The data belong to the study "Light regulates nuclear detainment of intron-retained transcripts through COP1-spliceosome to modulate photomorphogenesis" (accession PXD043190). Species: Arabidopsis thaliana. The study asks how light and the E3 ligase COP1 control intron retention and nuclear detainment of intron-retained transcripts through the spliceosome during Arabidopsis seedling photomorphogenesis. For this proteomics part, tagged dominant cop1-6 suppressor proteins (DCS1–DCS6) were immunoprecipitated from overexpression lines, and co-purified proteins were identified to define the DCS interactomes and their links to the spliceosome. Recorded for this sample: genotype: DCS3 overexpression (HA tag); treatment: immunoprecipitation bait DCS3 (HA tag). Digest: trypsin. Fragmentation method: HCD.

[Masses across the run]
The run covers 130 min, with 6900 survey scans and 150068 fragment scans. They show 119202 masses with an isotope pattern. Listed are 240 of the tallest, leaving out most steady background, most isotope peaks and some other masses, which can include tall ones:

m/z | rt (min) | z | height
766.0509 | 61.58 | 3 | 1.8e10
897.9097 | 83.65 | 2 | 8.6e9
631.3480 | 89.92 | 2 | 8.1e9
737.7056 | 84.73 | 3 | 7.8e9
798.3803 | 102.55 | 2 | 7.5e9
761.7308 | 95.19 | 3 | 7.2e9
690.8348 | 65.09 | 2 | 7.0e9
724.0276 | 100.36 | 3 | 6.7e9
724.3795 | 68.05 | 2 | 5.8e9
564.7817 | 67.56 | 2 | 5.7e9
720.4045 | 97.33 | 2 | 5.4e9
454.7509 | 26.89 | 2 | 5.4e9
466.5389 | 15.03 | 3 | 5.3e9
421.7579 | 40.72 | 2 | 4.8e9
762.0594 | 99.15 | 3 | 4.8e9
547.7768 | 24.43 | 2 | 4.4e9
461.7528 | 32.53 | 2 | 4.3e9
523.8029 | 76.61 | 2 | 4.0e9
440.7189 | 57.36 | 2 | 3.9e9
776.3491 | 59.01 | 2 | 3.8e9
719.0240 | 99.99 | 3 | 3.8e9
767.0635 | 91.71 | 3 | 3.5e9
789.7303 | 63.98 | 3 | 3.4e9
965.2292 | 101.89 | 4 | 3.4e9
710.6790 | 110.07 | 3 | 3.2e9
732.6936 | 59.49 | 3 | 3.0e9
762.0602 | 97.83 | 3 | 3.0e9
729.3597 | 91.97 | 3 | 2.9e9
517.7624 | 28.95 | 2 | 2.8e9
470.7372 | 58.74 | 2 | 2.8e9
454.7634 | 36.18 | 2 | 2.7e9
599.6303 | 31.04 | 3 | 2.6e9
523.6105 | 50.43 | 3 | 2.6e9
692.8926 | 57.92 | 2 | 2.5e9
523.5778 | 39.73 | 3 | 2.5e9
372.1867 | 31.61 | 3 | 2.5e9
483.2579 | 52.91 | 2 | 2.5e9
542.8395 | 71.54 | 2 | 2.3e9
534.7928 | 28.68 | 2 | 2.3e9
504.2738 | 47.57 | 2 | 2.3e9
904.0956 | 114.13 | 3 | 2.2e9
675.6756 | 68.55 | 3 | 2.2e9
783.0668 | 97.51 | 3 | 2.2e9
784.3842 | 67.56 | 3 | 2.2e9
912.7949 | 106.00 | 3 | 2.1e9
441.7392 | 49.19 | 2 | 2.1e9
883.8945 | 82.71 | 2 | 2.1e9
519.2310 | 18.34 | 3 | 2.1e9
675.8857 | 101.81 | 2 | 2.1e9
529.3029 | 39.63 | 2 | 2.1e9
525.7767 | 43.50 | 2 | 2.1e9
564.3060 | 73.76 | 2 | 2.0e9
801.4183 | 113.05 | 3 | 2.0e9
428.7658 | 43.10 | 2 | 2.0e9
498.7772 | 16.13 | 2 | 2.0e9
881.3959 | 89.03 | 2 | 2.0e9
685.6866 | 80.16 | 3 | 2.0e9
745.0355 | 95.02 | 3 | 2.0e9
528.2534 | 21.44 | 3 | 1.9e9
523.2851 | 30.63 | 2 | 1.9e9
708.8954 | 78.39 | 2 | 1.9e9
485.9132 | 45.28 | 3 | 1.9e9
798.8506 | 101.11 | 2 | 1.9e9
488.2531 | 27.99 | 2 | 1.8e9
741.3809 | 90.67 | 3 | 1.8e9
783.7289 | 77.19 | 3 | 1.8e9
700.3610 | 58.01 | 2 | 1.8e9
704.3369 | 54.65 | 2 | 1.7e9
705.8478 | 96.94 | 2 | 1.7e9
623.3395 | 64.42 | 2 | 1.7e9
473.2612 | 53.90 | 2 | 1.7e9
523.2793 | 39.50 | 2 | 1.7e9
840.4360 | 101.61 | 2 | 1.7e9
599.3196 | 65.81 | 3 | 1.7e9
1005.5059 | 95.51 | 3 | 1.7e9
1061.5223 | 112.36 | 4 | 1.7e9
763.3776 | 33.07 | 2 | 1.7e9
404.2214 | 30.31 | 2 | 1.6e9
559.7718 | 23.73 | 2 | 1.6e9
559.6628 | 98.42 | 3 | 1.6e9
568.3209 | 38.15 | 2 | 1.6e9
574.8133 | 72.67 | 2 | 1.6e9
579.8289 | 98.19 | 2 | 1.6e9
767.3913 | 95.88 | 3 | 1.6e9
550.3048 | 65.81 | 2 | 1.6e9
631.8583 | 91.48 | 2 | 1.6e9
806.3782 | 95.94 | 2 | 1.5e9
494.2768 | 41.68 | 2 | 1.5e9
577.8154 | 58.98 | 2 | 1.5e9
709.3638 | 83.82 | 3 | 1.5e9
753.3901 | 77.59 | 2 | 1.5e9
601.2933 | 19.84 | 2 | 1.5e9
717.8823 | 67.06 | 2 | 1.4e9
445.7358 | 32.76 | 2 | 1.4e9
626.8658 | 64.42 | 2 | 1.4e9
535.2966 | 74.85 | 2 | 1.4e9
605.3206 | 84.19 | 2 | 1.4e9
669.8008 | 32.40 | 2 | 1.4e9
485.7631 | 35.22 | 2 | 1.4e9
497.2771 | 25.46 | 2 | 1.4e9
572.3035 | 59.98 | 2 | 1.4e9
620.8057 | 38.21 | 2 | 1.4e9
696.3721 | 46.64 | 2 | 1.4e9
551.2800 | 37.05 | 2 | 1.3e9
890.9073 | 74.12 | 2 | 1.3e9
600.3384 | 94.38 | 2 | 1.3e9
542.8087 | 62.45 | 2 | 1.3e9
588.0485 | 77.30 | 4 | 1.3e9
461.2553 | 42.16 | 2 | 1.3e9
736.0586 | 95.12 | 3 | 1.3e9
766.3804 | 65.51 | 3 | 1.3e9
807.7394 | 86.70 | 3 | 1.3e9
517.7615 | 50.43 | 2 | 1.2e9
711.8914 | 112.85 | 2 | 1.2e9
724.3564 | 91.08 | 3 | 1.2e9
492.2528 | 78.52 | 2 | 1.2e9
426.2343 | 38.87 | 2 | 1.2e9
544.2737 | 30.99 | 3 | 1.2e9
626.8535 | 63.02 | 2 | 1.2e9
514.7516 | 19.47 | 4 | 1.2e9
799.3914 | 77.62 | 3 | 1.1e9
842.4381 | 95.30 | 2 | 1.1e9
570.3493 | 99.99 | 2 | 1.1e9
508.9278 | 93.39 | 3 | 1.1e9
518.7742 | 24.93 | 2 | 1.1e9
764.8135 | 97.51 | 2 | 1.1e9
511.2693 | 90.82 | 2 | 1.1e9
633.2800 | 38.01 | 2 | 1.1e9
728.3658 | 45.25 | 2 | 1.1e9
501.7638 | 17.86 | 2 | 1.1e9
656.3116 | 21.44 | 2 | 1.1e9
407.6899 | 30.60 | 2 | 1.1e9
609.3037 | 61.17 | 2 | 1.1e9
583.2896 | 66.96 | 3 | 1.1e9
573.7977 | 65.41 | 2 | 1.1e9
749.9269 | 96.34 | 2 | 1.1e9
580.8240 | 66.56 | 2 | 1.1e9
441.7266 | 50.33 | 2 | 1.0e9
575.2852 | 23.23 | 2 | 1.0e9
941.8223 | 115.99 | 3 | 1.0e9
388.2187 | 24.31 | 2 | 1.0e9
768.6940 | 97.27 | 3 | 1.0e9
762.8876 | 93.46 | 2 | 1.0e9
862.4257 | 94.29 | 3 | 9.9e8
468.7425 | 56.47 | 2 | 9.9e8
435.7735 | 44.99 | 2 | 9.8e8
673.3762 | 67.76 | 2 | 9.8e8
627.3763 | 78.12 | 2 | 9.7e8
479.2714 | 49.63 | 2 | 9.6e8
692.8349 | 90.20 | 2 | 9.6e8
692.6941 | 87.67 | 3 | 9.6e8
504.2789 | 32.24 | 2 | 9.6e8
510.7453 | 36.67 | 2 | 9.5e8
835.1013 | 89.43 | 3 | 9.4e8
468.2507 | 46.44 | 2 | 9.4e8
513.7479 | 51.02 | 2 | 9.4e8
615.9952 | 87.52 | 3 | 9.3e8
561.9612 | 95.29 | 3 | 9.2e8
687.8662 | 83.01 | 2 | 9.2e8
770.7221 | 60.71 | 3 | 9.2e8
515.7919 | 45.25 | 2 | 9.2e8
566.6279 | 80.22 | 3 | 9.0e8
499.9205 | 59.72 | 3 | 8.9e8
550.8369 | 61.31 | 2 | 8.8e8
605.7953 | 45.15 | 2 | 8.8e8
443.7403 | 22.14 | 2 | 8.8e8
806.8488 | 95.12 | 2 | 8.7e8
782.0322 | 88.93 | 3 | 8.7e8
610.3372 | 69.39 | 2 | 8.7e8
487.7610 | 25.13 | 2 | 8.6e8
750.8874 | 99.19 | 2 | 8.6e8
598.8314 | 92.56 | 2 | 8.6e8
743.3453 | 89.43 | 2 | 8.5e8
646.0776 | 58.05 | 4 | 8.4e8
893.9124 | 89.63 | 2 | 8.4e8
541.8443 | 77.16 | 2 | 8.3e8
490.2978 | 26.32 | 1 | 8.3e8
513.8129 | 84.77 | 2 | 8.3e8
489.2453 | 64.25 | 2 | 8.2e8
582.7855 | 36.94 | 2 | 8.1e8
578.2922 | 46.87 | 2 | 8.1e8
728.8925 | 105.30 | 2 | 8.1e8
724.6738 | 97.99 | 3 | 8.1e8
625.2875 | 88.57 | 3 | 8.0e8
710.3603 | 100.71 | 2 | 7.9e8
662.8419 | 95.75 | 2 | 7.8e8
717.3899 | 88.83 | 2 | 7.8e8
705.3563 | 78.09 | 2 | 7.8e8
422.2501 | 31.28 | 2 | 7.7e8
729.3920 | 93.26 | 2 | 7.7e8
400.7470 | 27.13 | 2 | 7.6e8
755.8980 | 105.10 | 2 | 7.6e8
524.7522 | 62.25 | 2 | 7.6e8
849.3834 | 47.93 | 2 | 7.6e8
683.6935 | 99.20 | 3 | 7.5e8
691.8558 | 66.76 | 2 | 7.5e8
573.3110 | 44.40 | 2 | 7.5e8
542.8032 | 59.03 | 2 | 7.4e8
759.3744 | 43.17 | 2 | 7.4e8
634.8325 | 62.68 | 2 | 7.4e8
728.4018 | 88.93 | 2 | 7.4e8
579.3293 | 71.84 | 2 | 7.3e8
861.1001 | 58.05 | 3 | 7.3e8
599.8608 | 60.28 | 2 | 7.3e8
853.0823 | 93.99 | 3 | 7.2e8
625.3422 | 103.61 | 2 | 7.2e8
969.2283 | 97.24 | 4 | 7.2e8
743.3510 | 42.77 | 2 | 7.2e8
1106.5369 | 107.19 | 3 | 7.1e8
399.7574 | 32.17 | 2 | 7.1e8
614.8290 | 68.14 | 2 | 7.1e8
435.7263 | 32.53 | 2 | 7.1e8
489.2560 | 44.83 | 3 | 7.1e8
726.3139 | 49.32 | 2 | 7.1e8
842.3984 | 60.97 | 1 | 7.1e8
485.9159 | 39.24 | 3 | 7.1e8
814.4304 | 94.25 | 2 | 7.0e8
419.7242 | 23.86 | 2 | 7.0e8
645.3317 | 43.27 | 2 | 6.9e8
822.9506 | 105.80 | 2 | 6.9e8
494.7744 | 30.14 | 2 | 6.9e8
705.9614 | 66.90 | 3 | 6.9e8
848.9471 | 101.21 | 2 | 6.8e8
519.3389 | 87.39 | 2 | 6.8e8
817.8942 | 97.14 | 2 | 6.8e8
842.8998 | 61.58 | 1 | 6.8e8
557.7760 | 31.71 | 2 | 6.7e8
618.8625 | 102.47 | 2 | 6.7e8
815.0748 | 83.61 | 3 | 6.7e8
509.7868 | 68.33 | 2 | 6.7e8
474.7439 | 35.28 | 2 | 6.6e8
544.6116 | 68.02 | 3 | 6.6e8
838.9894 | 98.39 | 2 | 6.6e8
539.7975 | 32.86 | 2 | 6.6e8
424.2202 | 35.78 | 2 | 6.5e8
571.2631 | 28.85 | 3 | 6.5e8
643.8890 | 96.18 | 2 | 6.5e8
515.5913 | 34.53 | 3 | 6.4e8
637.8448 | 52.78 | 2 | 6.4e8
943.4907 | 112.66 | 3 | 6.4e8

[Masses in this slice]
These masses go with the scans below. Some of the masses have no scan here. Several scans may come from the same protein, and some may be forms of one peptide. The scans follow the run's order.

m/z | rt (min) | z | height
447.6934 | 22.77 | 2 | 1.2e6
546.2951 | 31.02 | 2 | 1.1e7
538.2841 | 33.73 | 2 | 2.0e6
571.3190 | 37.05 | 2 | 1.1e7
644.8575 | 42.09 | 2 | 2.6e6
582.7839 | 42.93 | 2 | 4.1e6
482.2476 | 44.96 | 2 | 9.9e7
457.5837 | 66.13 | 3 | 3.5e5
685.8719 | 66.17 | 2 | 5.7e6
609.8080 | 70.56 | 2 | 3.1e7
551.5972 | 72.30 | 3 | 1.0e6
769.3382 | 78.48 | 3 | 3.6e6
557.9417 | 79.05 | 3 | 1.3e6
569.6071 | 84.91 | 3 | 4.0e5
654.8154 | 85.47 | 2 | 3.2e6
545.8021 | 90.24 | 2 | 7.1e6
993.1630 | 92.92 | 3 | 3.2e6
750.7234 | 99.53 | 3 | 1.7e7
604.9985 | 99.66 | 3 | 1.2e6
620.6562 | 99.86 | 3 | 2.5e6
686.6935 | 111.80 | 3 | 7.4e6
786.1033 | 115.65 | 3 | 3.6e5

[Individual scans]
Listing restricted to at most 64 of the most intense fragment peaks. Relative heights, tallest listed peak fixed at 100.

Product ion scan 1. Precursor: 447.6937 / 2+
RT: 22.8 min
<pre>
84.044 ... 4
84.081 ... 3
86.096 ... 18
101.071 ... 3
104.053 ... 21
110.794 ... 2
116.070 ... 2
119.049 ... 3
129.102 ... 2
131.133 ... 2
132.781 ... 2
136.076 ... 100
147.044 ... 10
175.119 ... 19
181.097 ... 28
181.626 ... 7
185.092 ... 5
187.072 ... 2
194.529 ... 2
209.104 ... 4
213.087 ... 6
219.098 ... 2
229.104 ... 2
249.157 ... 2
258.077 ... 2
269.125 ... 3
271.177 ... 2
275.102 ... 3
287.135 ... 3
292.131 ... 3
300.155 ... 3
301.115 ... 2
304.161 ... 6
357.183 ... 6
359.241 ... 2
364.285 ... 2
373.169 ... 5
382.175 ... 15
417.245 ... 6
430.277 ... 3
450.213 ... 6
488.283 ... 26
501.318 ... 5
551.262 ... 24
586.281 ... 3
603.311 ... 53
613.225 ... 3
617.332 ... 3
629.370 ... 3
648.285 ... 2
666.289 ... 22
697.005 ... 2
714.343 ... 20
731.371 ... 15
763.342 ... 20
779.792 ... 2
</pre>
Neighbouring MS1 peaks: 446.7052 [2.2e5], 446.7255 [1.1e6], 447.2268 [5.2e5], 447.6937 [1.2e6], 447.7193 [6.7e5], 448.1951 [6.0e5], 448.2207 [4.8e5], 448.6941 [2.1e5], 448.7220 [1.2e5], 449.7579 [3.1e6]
Fragment assignments:
y1 175.119
y4 450.213
y5 551.262
y6 666.289
y7 763.342
y7^2 382.175
b2 229.104
y6-18 648.285
y7-18^2 373.169
imm. M 104.053
Interpretation: MPDTGSMR (prob. 0.98)
From: Monosaccharide-sensing protein 2 (MSSP2, Q8LPQ8)

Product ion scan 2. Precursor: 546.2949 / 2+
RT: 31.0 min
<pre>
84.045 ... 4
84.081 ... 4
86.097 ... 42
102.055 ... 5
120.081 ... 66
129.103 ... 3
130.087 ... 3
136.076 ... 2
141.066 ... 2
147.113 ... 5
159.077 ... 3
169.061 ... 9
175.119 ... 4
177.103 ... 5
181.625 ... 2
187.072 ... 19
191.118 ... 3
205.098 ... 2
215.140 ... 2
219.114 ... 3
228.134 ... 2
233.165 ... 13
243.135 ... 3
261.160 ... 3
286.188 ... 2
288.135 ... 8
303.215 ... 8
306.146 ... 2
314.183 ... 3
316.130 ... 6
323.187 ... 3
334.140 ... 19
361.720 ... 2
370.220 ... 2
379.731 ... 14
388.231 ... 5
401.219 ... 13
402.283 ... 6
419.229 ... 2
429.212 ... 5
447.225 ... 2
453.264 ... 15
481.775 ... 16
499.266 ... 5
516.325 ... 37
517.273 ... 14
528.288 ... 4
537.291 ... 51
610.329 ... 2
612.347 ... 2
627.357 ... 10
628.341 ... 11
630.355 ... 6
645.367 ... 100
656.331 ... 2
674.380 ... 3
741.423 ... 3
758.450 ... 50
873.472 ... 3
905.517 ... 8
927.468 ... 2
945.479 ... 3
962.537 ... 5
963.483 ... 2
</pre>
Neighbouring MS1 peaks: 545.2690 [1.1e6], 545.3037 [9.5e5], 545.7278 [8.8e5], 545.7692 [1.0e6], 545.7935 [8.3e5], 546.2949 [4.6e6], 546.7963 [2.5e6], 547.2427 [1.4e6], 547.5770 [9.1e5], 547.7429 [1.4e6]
Fragment assignments:
y1 147.113
y2 303.215
y3 402.283
y4 516.325
y5 645.367
y5^2 323.187
y6 758.450
y6^2 379.731
y7 905.517
y7^2 453.264
y8 962.537
y8^2 481.775
b2 187.072
b3 334.140
b4 447.225
b8 945.479
y1-18 129.103
y1-17 130.087
y2-17 286.188
y5-18 627.357
y5-17 628.341
y5-18^2 314.183
y6-17 741.423
b2-18 169.061
b3-18 316.130
b4-18 429.212
b8-18 927.468
a1 102.055
a2 159.077
a3 306.146
a4 419.229
precursor-18^2 537.291
int GF-28 177.103
int GF 205.098
int IE-28 215.140
int FI-28 233.165
int IE 243.135
int FI 261.160
int NVR 370.220
int ENVR 499.266
imm. E-18 84.045
imm. K-17 84.081
imm. L/I 86.097
imm. F 120.081
Interpretation: EGFIENVRK (prob. 0.99)
From: Small ribosomal subunit protein uS8c (rps8, P56801)

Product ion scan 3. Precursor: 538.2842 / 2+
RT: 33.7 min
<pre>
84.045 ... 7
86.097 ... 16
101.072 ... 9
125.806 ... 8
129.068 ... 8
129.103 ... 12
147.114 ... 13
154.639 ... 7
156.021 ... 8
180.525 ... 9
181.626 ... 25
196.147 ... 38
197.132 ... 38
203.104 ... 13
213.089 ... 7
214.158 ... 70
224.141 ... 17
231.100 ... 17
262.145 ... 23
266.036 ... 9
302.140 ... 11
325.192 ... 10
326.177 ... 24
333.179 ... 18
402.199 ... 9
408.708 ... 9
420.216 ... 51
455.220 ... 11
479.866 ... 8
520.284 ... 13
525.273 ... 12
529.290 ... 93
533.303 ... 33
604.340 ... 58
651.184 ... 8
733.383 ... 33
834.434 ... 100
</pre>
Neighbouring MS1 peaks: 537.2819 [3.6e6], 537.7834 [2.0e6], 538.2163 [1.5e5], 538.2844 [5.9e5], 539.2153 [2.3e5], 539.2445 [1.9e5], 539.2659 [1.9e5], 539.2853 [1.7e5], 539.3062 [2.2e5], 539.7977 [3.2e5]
Fragment assignments:
y1 147.114
y2 262.145
y3 333.179
y4 420.216
y5 533.303
y6 604.340
y7 733.383
y8 834.434
y1-18 129.103
b2-18 224.141
b3-18 325.192
b3-17 326.177
b4-17 455.220
b5-18 525.273
a1 101.072
a2 214.158
precursor-18^2 529.290
int TE-28 203.104
int TE-18 213.089
int TE 231.100
int TEA 302.140
imm. E-18 84.045
imm. L/I 86.097
Interpretation: QITEALSADK (prob. 0.99)
From: Exocyst complex component SEC15B (SEC15B, F4JHH5)

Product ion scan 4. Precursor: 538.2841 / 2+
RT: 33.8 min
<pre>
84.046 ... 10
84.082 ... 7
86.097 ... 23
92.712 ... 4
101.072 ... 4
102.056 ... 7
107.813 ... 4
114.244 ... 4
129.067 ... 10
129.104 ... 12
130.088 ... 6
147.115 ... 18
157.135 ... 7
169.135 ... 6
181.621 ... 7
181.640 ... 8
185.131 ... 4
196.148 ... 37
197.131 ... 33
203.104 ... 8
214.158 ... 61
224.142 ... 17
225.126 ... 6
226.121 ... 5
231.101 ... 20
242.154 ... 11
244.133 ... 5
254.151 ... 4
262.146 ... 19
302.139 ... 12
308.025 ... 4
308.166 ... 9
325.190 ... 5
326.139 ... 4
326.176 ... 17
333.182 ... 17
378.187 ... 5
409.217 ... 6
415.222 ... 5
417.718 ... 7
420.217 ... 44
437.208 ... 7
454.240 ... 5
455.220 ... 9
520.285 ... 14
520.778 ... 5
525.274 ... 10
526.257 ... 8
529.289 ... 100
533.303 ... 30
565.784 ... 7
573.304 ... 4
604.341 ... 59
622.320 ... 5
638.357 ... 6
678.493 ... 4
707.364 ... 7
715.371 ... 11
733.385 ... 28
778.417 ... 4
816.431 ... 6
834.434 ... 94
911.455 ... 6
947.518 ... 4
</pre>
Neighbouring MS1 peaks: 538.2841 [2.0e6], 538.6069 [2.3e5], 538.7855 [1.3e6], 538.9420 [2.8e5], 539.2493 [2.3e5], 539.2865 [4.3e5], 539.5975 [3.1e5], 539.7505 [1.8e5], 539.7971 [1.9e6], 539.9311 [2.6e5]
Same precursor as scan 3 and at about the same time. The peaks in common include that scan's y1, y2, y3, y4, y5, y6, y7 and y8.
Fragment assignments:
y1 147.115
y2 262.146
y3 333.182
y4 420.217
y5 533.303
y6 604.341
y7 733.385
y8 834.434
y8^2 417.718
y9 947.518
b2 242.154
y1-18 129.104
y1-17 130.088
y2-18 244.133
y7-18 715.371
y8-18 816.431
b2-18 224.142
b2-17 225.126
b3-18 325.190
b3-17 326.176
b4-18 454.240
b4-17 455.220
b5-18 525.274
b5-17 526.257
b6-18 638.357
b9-18 911.455
a1 101.072
a2 214.158
precursor-18^2 529.289
int AL-28 157.135
int AL 185.131
int TE-28 203.104
int TE 231.101
int TEA 302.139
imm. E-18 84.046
imm. K-17 84.082
imm. L/I 86.097
imm. E 102.056
Interpretation: QITEALSADK (prob. 0.99)
From: Exocyst complex component SEC15B (SEC15B, F4JHH5)

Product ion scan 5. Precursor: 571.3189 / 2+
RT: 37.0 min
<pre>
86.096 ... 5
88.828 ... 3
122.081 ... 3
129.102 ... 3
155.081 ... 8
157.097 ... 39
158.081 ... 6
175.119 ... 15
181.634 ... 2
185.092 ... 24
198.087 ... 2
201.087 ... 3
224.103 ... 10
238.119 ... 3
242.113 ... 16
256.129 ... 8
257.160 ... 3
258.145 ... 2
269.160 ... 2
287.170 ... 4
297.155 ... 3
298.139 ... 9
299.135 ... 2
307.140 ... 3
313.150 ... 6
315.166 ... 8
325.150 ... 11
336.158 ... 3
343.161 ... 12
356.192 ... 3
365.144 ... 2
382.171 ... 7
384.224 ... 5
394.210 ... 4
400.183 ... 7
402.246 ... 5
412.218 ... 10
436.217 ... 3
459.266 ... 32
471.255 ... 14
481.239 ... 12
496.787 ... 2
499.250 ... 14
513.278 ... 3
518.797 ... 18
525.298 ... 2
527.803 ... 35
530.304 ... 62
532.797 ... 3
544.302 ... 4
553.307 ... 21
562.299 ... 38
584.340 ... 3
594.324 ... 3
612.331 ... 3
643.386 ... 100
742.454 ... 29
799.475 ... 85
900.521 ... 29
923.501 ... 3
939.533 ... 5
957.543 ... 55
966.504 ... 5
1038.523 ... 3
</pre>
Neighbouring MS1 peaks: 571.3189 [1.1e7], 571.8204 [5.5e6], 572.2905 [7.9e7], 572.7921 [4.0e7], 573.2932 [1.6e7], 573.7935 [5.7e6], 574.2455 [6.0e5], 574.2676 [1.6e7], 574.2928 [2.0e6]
Fragment assignments:
y1 175.119
y4 402.246
y5 459.266
y6 530.304
y7 643.386
y8 742.454
y9 799.475
y10 900.521
y11 957.543
y12^2 527.803
b2 185.092
b3 242.113
b4 343.161
b5 400.183
b6 499.250
b7 612.331
y2-17 257.160
y6-17 513.278
y11-18 939.533
y12-18^2 518.797
b3-18 224.103
b4-18 325.150
b5-18 382.171
b6-18 481.239
b7-18 594.324
a2 157.097
a4 315.166
a6 471.255
a7 584.340
int PG 155.081
int PGT-18 238.119
int PGT 256.129
int TGV 258.145
int PGTG 313.150
int PGTGV 412.218
int PGTGVI 525.298
imm. L/I 86.096
Interpretation: SPGTGVIAGGAVR (prob. 0.99)
From: Small ribosomal subunit protein uS5c (rps5, P93014)

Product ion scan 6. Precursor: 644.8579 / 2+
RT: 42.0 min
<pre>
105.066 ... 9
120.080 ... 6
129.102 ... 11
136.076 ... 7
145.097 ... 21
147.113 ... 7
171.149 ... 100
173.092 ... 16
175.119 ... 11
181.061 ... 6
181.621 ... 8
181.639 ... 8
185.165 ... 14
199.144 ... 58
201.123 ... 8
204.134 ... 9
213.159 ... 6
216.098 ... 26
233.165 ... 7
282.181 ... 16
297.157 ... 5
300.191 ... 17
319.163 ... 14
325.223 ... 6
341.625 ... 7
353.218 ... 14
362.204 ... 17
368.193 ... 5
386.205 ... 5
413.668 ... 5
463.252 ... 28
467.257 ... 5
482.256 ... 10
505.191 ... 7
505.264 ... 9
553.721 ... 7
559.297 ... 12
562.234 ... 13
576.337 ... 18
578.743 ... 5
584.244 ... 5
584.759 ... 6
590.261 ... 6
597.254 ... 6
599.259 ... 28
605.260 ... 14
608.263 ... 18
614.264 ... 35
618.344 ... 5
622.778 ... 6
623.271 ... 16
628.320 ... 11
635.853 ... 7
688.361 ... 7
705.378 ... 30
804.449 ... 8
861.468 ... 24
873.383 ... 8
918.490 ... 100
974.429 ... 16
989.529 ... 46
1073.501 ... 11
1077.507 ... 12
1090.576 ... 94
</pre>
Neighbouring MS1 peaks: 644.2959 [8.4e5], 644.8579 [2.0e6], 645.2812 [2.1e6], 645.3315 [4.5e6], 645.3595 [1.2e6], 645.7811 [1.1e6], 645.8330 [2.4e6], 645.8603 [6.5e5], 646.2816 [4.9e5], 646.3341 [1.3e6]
Fragment assignments:
y1 147.113
y3 362.204
y4 463.252
y5 576.337
y6 705.378
y7 804.449
y8 861.468
y9 918.490
y10 989.529
y11 1090.576
b2 199.144
b3 300.191
y1-18 129.102
b3-18 282.181
b4-18 353.218
b6-18 467.257
a2 171.149
precursor-18^2 635.853
int TA-28 145.097
int TA 173.092
int VT 201.123
int SQ 216.098
Interpretation: VVTAGGVELTSQK (prob. 0.99)
From: Pectinesterase/pectinesterase inhibitor 3 (PME3, O49006)

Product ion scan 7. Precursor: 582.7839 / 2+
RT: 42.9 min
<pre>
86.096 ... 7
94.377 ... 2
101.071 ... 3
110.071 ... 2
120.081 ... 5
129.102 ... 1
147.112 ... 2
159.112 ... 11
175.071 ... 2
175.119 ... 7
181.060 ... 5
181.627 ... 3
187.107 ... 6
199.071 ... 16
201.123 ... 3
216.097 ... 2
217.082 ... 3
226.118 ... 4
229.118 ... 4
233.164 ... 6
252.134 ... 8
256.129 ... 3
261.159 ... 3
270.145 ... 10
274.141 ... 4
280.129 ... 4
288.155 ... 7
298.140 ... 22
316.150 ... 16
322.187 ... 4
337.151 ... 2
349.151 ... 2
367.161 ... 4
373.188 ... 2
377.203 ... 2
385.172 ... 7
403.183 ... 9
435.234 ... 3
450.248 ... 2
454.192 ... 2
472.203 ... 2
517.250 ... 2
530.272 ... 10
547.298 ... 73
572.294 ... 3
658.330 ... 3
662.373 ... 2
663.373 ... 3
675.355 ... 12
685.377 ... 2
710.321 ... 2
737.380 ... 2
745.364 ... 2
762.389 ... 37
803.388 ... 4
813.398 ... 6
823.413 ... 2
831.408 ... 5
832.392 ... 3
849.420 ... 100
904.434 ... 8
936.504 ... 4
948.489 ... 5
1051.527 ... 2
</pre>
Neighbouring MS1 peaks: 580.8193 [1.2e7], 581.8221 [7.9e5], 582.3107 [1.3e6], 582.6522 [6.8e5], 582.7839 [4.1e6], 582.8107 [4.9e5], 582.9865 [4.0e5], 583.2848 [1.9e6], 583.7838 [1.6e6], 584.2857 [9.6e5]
Fragment assignments:
y1 175.119
y2 322.187
y3 450.248
y4 547.298
y5 675.355
y6 762.389
y7 849.420
y8 948.489
b2 217.082
b3 316.150
b4 403.183
y4-17 530.272
y5-17 658.330
y6-17 745.364
y6-17^2 373.188
y7-18 831.408
y7-17 832.392
b2-18 199.071
b3-18 298.140
b4-18 385.172
b5-18 472.203
a3 288.155
int SV-28 159.112
int SS 175.071
int SV 187.107
int SQ 216.097
int QP 226.118
int SVS-18 256.129
int SVS 274.141
imm. Q 101.071
imm. F 120.081
Interpretation: (ac)-SSVSSQPQFR (prob. 0.99)
From: hypothetical protein (AT9943_LOCUS22042, A0A7G2FK42)

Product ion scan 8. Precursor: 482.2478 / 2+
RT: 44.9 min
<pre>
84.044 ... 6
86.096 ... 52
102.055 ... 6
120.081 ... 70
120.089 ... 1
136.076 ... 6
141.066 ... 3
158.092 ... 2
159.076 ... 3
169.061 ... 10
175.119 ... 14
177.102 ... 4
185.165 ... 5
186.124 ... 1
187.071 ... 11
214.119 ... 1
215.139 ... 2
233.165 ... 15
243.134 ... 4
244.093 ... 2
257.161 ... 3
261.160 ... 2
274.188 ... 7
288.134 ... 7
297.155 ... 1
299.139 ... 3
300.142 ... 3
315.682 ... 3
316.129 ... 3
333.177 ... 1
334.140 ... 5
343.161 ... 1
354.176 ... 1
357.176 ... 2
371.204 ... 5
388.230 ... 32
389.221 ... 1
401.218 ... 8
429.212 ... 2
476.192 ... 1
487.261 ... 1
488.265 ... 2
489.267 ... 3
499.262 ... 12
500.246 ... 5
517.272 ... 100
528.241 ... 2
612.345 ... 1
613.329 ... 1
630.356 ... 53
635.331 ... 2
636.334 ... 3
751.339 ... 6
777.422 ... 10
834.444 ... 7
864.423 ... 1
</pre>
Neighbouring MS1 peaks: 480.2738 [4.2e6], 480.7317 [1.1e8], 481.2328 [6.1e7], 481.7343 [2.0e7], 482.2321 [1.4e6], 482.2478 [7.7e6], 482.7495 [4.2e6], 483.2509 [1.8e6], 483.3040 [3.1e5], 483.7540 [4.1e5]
Compared with scan 2, the neutral mass is about 128.09 Da lighter. The peaks in common include that scan's b2 and b3. Moved by the same mass: that scan's y2 to 175.119 (y1 here), y3 to 274.188 (y2 here), y4 to 388.230 (y3 here), y5 to 517.272 (y4 here), y6 to 630.356 (y5 here).
Fragment assignments:
y1 175.119
y2 274.188
y3 388.230
y4 517.272
y5 630.356
y5^2 315.682
y6 777.422
y6^2 389.221
y7 834.444
b2 187.071
b3 334.140
y1-17 158.092
y2-17 257.161
y3-17 371.204
y4-18 499.262
y4-17 500.246
y5-18 612.345
y5-17 613.329
b2-18 169.061
b3-18 316.129
b4-18 429.212
a1 102.055
a2 159.076
int NV-28 186.124
int NV 214.119
int IE-28 215.139
int FI-28 233.165
int IE 243.134
int EN 244.093
int FI 261.160
int ENV 343.161
int IEN 357.176
imm. E-18 84.044
imm. L/I 86.096
imm. F 120.081
Interpretation: EGFIENVR (prob. 0.99)
From: Small ribosomal subunit protein uS8c (rps8, P56801)

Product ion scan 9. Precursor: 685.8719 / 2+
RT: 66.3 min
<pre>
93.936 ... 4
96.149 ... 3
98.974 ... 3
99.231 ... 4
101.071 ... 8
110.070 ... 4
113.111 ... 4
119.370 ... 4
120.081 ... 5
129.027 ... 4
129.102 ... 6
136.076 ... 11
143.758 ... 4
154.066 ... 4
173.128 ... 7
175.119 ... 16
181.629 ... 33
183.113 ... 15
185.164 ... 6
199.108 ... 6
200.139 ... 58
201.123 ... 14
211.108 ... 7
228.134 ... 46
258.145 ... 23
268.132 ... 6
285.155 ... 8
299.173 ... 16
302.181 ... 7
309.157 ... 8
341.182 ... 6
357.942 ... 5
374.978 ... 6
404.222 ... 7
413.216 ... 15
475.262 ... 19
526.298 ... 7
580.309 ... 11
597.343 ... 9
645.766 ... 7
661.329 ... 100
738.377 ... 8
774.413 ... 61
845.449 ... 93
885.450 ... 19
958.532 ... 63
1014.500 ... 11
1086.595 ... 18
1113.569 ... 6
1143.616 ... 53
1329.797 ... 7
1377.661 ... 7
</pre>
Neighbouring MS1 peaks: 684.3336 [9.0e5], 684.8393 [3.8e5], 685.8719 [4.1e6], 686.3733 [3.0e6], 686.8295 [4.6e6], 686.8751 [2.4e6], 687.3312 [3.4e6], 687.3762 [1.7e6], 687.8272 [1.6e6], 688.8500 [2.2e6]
Fragment assignments:
y1 175.119
y4 404.222
y5 475.262
y7 661.329
y8 774.413
y9 845.449
y10 958.532
y11 1086.595
y12 1143.616
b2 228.134
b3 285.155
b4 413.216
b5 526.298
b6 597.343
b2-17 211.108
b3-17 268.132
b6-17 580.309
a2 200.139
int LGQ 299.173
imm. Q 101.071
Interpretation: NLGQLAIGEASAAR (prob. 0.99)
From: Exocyst complex component SEC15B (SEC15B, F4JHH5)

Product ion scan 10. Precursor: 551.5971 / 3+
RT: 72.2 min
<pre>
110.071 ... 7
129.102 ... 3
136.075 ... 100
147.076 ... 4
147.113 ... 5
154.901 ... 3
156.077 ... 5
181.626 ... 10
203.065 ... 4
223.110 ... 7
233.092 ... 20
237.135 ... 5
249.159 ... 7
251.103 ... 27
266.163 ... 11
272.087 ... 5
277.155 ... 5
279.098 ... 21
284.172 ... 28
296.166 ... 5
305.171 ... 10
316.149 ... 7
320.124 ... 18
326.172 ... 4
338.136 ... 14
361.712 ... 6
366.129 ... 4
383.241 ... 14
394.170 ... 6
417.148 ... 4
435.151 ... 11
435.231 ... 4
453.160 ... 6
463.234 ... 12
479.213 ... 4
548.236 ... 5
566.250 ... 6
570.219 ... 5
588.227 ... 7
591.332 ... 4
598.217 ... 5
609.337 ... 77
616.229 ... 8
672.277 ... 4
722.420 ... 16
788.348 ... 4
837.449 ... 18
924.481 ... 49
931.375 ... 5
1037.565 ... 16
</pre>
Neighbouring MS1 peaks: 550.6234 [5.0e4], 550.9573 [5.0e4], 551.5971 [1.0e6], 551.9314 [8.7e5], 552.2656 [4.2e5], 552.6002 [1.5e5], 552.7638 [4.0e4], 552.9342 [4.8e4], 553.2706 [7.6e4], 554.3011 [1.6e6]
Fragment assignments:
y1 147.113
y2 284.172
y3 383.241
y5 609.337
y5^2 305.171
y6 722.420
y6^2 361.712
y7 837.449
y8 924.481
y9 1037.565
b2 279.098
b3 366.129
b4 453.160
b5 616.229
b8 931.375
y1-18 129.102
y2-18 266.163
y5-18 591.332
y5-18^2 296.166
b4-18 435.151
b5-18 598.217
a2 251.103
a3 338.136
int DS 203.065
int VH 237.135
int YL-28 249.159
int YL 277.155
int LSD 316.149
int DLP 326.172
int PEVH 463.234
int YLSD 479.213
imm. H 110.071
imm. Y 136.075
Interpretation: YDSSYLSDLPEVHK (prob. 0.99)
From: Ubiquitin carboxyl-terminal hydrolase 10 (UBP10, Q9ZSB5) (or a close relative)

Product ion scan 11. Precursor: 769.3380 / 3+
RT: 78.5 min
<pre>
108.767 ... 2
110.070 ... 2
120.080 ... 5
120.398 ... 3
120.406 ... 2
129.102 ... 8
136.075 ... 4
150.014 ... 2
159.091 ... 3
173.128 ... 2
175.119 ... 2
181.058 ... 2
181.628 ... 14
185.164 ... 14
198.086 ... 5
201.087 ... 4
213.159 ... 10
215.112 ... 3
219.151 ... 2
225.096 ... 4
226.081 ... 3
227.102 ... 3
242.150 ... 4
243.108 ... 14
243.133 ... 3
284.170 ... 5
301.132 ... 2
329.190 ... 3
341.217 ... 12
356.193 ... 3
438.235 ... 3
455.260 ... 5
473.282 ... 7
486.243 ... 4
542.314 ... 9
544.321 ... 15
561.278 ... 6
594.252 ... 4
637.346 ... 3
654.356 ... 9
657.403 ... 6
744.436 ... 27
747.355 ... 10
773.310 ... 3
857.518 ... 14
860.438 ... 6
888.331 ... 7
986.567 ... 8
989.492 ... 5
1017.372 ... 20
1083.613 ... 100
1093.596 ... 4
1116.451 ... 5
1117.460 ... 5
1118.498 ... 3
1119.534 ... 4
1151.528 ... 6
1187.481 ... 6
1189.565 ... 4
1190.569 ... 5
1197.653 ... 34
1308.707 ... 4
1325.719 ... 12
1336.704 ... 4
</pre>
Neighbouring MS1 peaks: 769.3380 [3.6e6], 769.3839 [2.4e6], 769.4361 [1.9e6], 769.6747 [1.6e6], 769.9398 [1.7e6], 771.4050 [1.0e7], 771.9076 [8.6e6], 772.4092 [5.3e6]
Fragment assignments:
y2 284.170
y4 561.278
y5 747.355
y6 860.438
y7 989.492
y9 1189.565
b7 773.310
b8 888.331
b9 1017.372
b10 1116.451
b11 1187.481
b11^2 594.252
y1-18 129.102
y7-18^2 486.243
imm. H 110.070
imm. Y 136.075
imm. W 159.091
b10 isotope 1117.460
y9 isotope 1190.569
Interpretation: DSDSRPDDEVAEELWNYHK with an M+1 precursor (prob. 0.99)
From: Ubiquitin carboxyl-terminal hydrolase 10 (UBP10, Q9ZSB5) (or a close relative)

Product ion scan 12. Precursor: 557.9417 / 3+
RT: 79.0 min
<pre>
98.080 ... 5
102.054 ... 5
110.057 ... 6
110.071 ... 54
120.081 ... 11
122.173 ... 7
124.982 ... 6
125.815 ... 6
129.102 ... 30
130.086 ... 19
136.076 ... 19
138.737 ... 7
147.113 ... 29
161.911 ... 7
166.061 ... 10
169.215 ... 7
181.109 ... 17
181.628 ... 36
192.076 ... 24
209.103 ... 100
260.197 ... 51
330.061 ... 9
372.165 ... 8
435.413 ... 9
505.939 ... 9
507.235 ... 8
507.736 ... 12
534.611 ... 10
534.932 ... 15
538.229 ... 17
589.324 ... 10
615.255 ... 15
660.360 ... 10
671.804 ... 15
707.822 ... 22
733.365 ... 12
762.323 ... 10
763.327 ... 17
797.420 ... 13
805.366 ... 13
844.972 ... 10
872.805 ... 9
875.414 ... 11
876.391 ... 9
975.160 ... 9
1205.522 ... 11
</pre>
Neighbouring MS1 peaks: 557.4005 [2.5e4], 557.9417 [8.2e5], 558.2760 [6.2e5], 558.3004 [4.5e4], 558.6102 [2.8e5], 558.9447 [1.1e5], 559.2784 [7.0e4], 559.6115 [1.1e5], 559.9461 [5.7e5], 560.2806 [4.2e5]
Fragment assignments:
y1 147.113
y2 260.197
y5 589.324
y6 660.360
y7 797.420
b2 209.103
b3 372.165
b5 615.255
b6 762.323
b7 875.414
y1-18 129.102
y1-17 130.086
a2 181.109
imm. H 110.071
imm. F 120.081
imm. Y 136.076
Interpretation: AHYQDFIHAVDDLK (prob. 0.99)
From: Exocyst complex component SEC15B (SEC15B, F4JHH5)

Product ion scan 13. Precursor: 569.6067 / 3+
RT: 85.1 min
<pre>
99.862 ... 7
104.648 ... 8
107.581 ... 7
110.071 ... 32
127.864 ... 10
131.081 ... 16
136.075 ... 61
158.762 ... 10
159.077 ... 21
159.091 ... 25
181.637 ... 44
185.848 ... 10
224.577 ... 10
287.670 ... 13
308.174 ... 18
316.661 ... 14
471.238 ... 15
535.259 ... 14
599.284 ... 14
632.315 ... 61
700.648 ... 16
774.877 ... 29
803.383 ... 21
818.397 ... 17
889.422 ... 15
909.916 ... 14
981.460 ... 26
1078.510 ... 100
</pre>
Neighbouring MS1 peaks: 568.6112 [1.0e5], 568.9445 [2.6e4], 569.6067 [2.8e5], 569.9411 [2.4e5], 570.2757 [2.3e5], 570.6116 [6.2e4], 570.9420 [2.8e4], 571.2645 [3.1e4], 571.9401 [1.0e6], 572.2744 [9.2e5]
Fragment assignments:
y4 535.259
y5 632.315
y5^2 316.661
y6 818.397
y7 981.460
y8 1078.510
y12^2 774.877
y13^2 803.383
b2 159.077
b8 889.422
y9-18^2 599.284
a2 131.081
int GIH 308.174
int YGIH 471.238
imm. H 110.071
imm. Y 136.075
imm. W 159.091
Interpretation: TGYGIHPYWPSSWR (prob. 0.99)
From: Probable dolichyl-diphosphooligosaccharide--protein glycosyltransferase subunit 3B (OST3B, Q9SYB5)

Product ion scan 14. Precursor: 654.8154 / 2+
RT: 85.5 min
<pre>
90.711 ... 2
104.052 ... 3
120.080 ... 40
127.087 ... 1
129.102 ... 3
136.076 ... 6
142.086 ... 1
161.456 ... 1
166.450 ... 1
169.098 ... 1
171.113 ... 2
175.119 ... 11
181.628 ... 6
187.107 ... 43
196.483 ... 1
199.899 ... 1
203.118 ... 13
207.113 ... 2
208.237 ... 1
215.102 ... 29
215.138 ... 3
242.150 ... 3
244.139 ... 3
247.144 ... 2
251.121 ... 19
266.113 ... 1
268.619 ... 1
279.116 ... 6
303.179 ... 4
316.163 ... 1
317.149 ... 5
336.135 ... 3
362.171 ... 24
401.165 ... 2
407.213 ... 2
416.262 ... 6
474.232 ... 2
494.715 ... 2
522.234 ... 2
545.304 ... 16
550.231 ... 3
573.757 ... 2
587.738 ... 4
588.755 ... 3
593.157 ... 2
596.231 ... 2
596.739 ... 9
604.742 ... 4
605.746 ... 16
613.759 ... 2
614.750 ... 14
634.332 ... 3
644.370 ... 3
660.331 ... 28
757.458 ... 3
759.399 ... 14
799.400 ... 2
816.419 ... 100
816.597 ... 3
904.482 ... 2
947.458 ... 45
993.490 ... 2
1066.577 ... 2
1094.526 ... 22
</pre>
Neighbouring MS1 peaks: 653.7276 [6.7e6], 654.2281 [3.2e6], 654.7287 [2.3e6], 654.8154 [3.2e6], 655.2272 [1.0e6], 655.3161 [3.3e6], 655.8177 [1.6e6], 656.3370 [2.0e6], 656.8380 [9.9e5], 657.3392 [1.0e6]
Fragment assignments: none made
Interpretation: no confident match

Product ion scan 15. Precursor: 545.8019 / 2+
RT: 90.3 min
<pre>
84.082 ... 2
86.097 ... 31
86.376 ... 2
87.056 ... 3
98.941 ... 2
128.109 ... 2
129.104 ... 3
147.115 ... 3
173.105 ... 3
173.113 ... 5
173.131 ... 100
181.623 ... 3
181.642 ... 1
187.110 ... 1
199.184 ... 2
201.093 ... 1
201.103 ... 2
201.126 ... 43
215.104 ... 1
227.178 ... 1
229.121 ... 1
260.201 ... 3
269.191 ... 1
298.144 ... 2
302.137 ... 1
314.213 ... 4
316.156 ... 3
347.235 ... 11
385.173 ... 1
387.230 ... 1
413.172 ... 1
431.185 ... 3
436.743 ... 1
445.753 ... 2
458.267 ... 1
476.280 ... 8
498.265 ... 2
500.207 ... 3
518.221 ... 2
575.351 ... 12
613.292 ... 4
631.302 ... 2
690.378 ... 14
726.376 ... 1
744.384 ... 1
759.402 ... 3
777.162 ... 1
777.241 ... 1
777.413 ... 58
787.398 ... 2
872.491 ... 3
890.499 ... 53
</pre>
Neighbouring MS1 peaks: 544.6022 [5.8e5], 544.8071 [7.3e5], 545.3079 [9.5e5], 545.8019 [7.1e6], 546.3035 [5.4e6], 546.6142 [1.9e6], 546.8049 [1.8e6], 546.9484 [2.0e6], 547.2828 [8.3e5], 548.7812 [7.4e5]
Fragment assignments:
y1 147.115
y2 260.201
y3 347.235
y4 476.280
y5 575.351
y6 690.378
y7 777.413
y8 890.499
y8^2 445.753
b2 201.126
b3 314.213
b7 744.384
y1-18 129.104
y4-18 458.267
y7-18 759.402
y8-18 872.491
y8-18^2 436.743
b5-18 498.265
b7-18 726.376
a2 173.131
int DV-28 187.110
int LL-28 199.184
int DV 215.104
int LL 227.178
int VE 229.121
int LSD-18 298.144
int SDV 302.137
int LSD 316.156
int SDVE 431.185
imm. K-17 84.082
imm. L/I 86.097
Interpretation: SLLSDVESLK (prob. 0.99)
From: Exocyst complex component SEC15B (SEC15B, F4JHH5)

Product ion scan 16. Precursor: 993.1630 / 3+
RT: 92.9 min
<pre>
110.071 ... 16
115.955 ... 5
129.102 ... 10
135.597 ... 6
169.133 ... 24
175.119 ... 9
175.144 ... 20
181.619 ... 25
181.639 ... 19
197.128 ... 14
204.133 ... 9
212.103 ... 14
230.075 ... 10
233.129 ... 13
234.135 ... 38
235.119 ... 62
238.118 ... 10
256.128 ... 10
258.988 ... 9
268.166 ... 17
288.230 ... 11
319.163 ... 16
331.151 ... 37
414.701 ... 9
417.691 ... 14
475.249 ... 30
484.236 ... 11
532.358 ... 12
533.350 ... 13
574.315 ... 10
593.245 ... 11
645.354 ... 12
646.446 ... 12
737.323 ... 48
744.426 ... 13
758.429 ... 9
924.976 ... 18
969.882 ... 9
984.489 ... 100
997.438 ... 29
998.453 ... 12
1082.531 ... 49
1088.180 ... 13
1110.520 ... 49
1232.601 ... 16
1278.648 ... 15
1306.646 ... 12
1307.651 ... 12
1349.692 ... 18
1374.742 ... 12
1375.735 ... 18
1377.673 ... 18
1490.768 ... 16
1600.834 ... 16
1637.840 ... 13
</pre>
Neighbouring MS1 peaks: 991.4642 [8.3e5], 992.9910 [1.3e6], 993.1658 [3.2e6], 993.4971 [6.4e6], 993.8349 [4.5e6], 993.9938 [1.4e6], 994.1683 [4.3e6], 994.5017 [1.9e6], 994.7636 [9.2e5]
Fragment assignments:
y2 204.133
y3 319.163
y5 475.249
y6 574.315
y7 645.354
y8 744.426
y13 1232.601
y17 1600.834
b6 737.323
b7^2 417.691
b8 997.438
b9 1110.520
b11 1306.646
b12 1377.673
y1-18 129.102
a9 1082.531
a11 1278.648
a12 1349.692
int APS-18 238.118
int APS 256.128
int PVA 268.166
b11 isotope 1307.651
Interpretation: SRDYTNPYLPVAPSAIDSTGQVAVGVDGK (prob. 0.90)
From: hypothetical protein (AT9943_LOCUS22042, A0A7G2FK42)

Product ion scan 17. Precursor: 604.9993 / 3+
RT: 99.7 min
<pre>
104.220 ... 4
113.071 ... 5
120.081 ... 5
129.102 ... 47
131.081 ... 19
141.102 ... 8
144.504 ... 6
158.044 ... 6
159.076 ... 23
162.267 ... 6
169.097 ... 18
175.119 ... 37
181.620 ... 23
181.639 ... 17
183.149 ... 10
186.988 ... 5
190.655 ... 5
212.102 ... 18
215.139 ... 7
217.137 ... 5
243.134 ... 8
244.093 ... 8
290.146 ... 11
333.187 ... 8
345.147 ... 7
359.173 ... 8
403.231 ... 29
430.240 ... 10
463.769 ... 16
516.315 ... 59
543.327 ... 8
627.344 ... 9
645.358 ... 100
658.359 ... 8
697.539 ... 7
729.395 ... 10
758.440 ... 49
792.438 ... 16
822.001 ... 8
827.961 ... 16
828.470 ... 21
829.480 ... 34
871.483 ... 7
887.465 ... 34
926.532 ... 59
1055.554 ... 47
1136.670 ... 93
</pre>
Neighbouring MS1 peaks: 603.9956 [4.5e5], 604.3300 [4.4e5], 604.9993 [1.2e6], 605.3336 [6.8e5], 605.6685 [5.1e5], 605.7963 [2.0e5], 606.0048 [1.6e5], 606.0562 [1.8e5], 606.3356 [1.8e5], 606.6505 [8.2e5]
Fragment assignments:
y1 175.119
y2 290.146
y3 403.231
y4 516.315
y5 645.358
y6 758.440
y7 829.480
y8 926.532
y8^2 463.769
y10 1136.670
y14^2 792.438
y15^2 827.961
y16^2 871.483
b2 159.076
b9 887.465
b11 1055.554
y5-18 627.344
b3-18 212.102
a2 131.081
int PA-28 141.102
int PA 169.097
int IE-28 215.139
int IE 243.134
int ADG 244.093
imm. F 120.081
y15^2 isotope 828.470
Interpretation: ASADGFKPLPAIELLDR (prob. 0.99)
From: hypothetical protein (At3g55960, A0A654FG71)

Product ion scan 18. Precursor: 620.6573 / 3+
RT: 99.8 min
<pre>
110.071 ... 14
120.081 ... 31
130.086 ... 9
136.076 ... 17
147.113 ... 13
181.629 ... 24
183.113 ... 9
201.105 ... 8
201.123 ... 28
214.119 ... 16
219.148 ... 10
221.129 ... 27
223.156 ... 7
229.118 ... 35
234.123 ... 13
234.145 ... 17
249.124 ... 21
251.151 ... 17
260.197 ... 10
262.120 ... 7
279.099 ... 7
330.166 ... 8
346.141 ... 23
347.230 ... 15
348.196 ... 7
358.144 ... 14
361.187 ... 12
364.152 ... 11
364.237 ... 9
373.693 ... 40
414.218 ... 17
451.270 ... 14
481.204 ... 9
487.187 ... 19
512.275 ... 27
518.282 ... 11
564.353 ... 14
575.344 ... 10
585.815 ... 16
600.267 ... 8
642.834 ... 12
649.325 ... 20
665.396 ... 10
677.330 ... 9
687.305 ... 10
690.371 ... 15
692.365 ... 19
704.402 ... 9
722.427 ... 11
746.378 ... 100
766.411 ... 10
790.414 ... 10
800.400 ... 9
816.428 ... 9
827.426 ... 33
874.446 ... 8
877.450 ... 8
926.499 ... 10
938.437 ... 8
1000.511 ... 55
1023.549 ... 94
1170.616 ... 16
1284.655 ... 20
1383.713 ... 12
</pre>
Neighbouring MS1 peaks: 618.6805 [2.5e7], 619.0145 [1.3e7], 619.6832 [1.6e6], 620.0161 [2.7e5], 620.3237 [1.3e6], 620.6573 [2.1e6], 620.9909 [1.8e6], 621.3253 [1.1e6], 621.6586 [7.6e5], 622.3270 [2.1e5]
Fragment assignments:
y1 147.113
y2 234.145
y3 347.230
y5 575.344
y6 690.371
y7 827.426
y7^2 414.218
y8 926.499
y9 1023.549
y9^2 512.275
y10^2 585.815
y11 1284.655
y11^2 642.834
y12 1383.713
y12^2 692.365
y14^2 816.428
b2 229.118
b3 330.166
y1-17 130.086
a2 201.123
int VN 214.119
int TF-28 221.129
int NF-28 234.123
int TF 249.124
int NF 262.120
int DTF-18 346.141
int FVN 361.187
int DTF 364.152
int HDLD 481.204
int PVHDLD 677.330
imm. H 110.071
imm. F 120.081
Interpretation: IDTFVNFPVHDLDLSK (prob. 0.99)
From: Ubiquitin carboxyl-terminal hydrolase 10 (UBP10, Q9ZSB5) (or a close relative)

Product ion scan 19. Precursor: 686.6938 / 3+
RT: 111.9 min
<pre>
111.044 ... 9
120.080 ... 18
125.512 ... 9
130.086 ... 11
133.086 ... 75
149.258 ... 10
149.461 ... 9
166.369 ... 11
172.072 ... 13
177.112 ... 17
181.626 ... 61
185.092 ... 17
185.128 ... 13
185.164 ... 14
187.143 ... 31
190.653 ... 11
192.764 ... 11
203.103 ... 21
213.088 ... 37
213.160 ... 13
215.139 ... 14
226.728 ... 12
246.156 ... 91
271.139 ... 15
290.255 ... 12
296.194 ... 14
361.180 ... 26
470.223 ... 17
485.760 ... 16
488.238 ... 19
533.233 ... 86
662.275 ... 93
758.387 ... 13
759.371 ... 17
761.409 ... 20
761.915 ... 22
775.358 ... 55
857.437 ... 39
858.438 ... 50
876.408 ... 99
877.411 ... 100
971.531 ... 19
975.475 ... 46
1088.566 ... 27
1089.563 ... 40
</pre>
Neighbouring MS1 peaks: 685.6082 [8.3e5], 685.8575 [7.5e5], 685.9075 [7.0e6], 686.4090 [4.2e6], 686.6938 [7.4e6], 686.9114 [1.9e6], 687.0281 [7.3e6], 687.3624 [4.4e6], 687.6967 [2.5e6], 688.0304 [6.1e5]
Fragment assignments:
y2 246.156
y3 361.180
y5 533.233
y6 662.275
y7 775.358
y8 876.408
y9 975.475
y10 1088.566
b2 203.103
b5 488.238
b9 857.437
b2-18 185.092
b5-18 470.223
int GN 172.072
int VL-28 185.164
int TI-28 187.143
int VL 213.160
int TI 215.139
int VGN 271.139
y8 isotope 877.411
Interpretation: TTADVVGNVLLVTIEGDDAR (prob. 0.99)
From: hypothetical protein (AT9943_LOCUS22042, A0A7G2FK42)

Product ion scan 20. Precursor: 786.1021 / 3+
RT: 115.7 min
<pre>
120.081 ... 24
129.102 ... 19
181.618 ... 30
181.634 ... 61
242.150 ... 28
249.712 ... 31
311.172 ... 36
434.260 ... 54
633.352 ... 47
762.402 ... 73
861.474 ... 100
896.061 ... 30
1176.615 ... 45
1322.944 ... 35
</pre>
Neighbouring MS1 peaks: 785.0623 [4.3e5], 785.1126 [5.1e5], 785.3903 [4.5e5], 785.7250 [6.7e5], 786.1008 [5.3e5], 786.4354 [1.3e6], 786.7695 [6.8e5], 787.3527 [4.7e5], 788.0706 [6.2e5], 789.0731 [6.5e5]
Fragment assignments:
y4 434.260
y6 633.352
y7 762.402
y8 861.474
y11 1176.615
b2 242.150
y1-18 129.102
b3-18 311.172
Interpretation: LQSVAAPLLSSLDSLVEAQTVSK (prob. 0.90)
From: Exocyst complex component SEC15B (SEC15B, F4JHH5)

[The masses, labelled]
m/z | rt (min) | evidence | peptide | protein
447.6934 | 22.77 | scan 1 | MPDTGSMR | MSSP2
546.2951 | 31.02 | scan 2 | EGFIENVRK | rps8
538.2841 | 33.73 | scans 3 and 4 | QITEALSADK | SEC15B
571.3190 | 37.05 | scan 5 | SPGTGVIAGGAVR | rps5
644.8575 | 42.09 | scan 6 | VVTAGGVELTSQK | PME3
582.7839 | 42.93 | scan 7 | (ac)-SSVSSQPQFR | hypothetical protein (A0A7G2FK42)
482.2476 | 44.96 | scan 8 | EGFIENVR | rps8
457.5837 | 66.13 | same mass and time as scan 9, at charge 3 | NLGQLAIGEASAAR | SEC15B
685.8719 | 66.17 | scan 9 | NLGQLAIGEASAAR | SEC15B
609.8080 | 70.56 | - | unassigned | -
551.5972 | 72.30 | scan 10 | YDSSYLSDLPEVHK | UBP10 (or a close relative)
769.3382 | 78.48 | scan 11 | DSDSRPDDEVAEELWNYHK with an M+1 precursor | UBP10 (or a close relative)
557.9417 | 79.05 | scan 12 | AHYQDFIHAVDDLK | SEC15B
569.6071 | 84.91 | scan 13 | TGYGIHPYWPSSWR | OST3B
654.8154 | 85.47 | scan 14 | unassigned | -
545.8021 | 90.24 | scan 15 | SLLSDVESLK | SEC15B
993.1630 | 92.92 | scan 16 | SRDYTNPYLPVAPSAIDSTGQVAVGVDGK | hypothetical protein (A0A7G2FK42)
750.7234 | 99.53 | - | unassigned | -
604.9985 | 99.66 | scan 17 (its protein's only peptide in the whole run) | ASADGFKPLPAIELLDR | hypothetical protein (A0A654FG71) (rests on one peptide)
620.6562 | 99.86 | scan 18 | IDTFVNFPVHDLDLSK | UBP10 (or a close relative)
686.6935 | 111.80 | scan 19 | TTADVVGNVLLVTIEGDDAR | hypothetical protein (A0A7G2FK42)
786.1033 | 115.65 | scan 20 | LQSVAAPLLSSLDSLVEAQTVSK | SEC15B

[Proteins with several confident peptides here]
- Scans 2 and 8: 2 peptides of Small ribosomal subunit protein uS8c (rps8, P56801). These scans cover residues 42-50 of its 134 residues.
- Scans 3, 4, 9, 12, 15 and 20: 5 peptides of Exocyst complex component SEC15B (SEC15B, F4JHH5). These scans cover residues 77-100, 110-132, 222-235 and 426-435 of its 787 residues.
- Scans 7, 16 and 19: 3 peptides of hypothetical protein (AT9943_LOCUS22042, A0A7G2FK42). These scans cover residues 2-11, 104-123 and 209-237 of its 1183 residues.
- Scans 10, 11 and 18: 3 peptides of Ubiquitin carboxyl-terminal hydrolase 10 (UBP10, Q9ZSB5). These scans cover residues 423-441, 722-735 and 810-825 of its 923 residues. Each could also come from a close relative.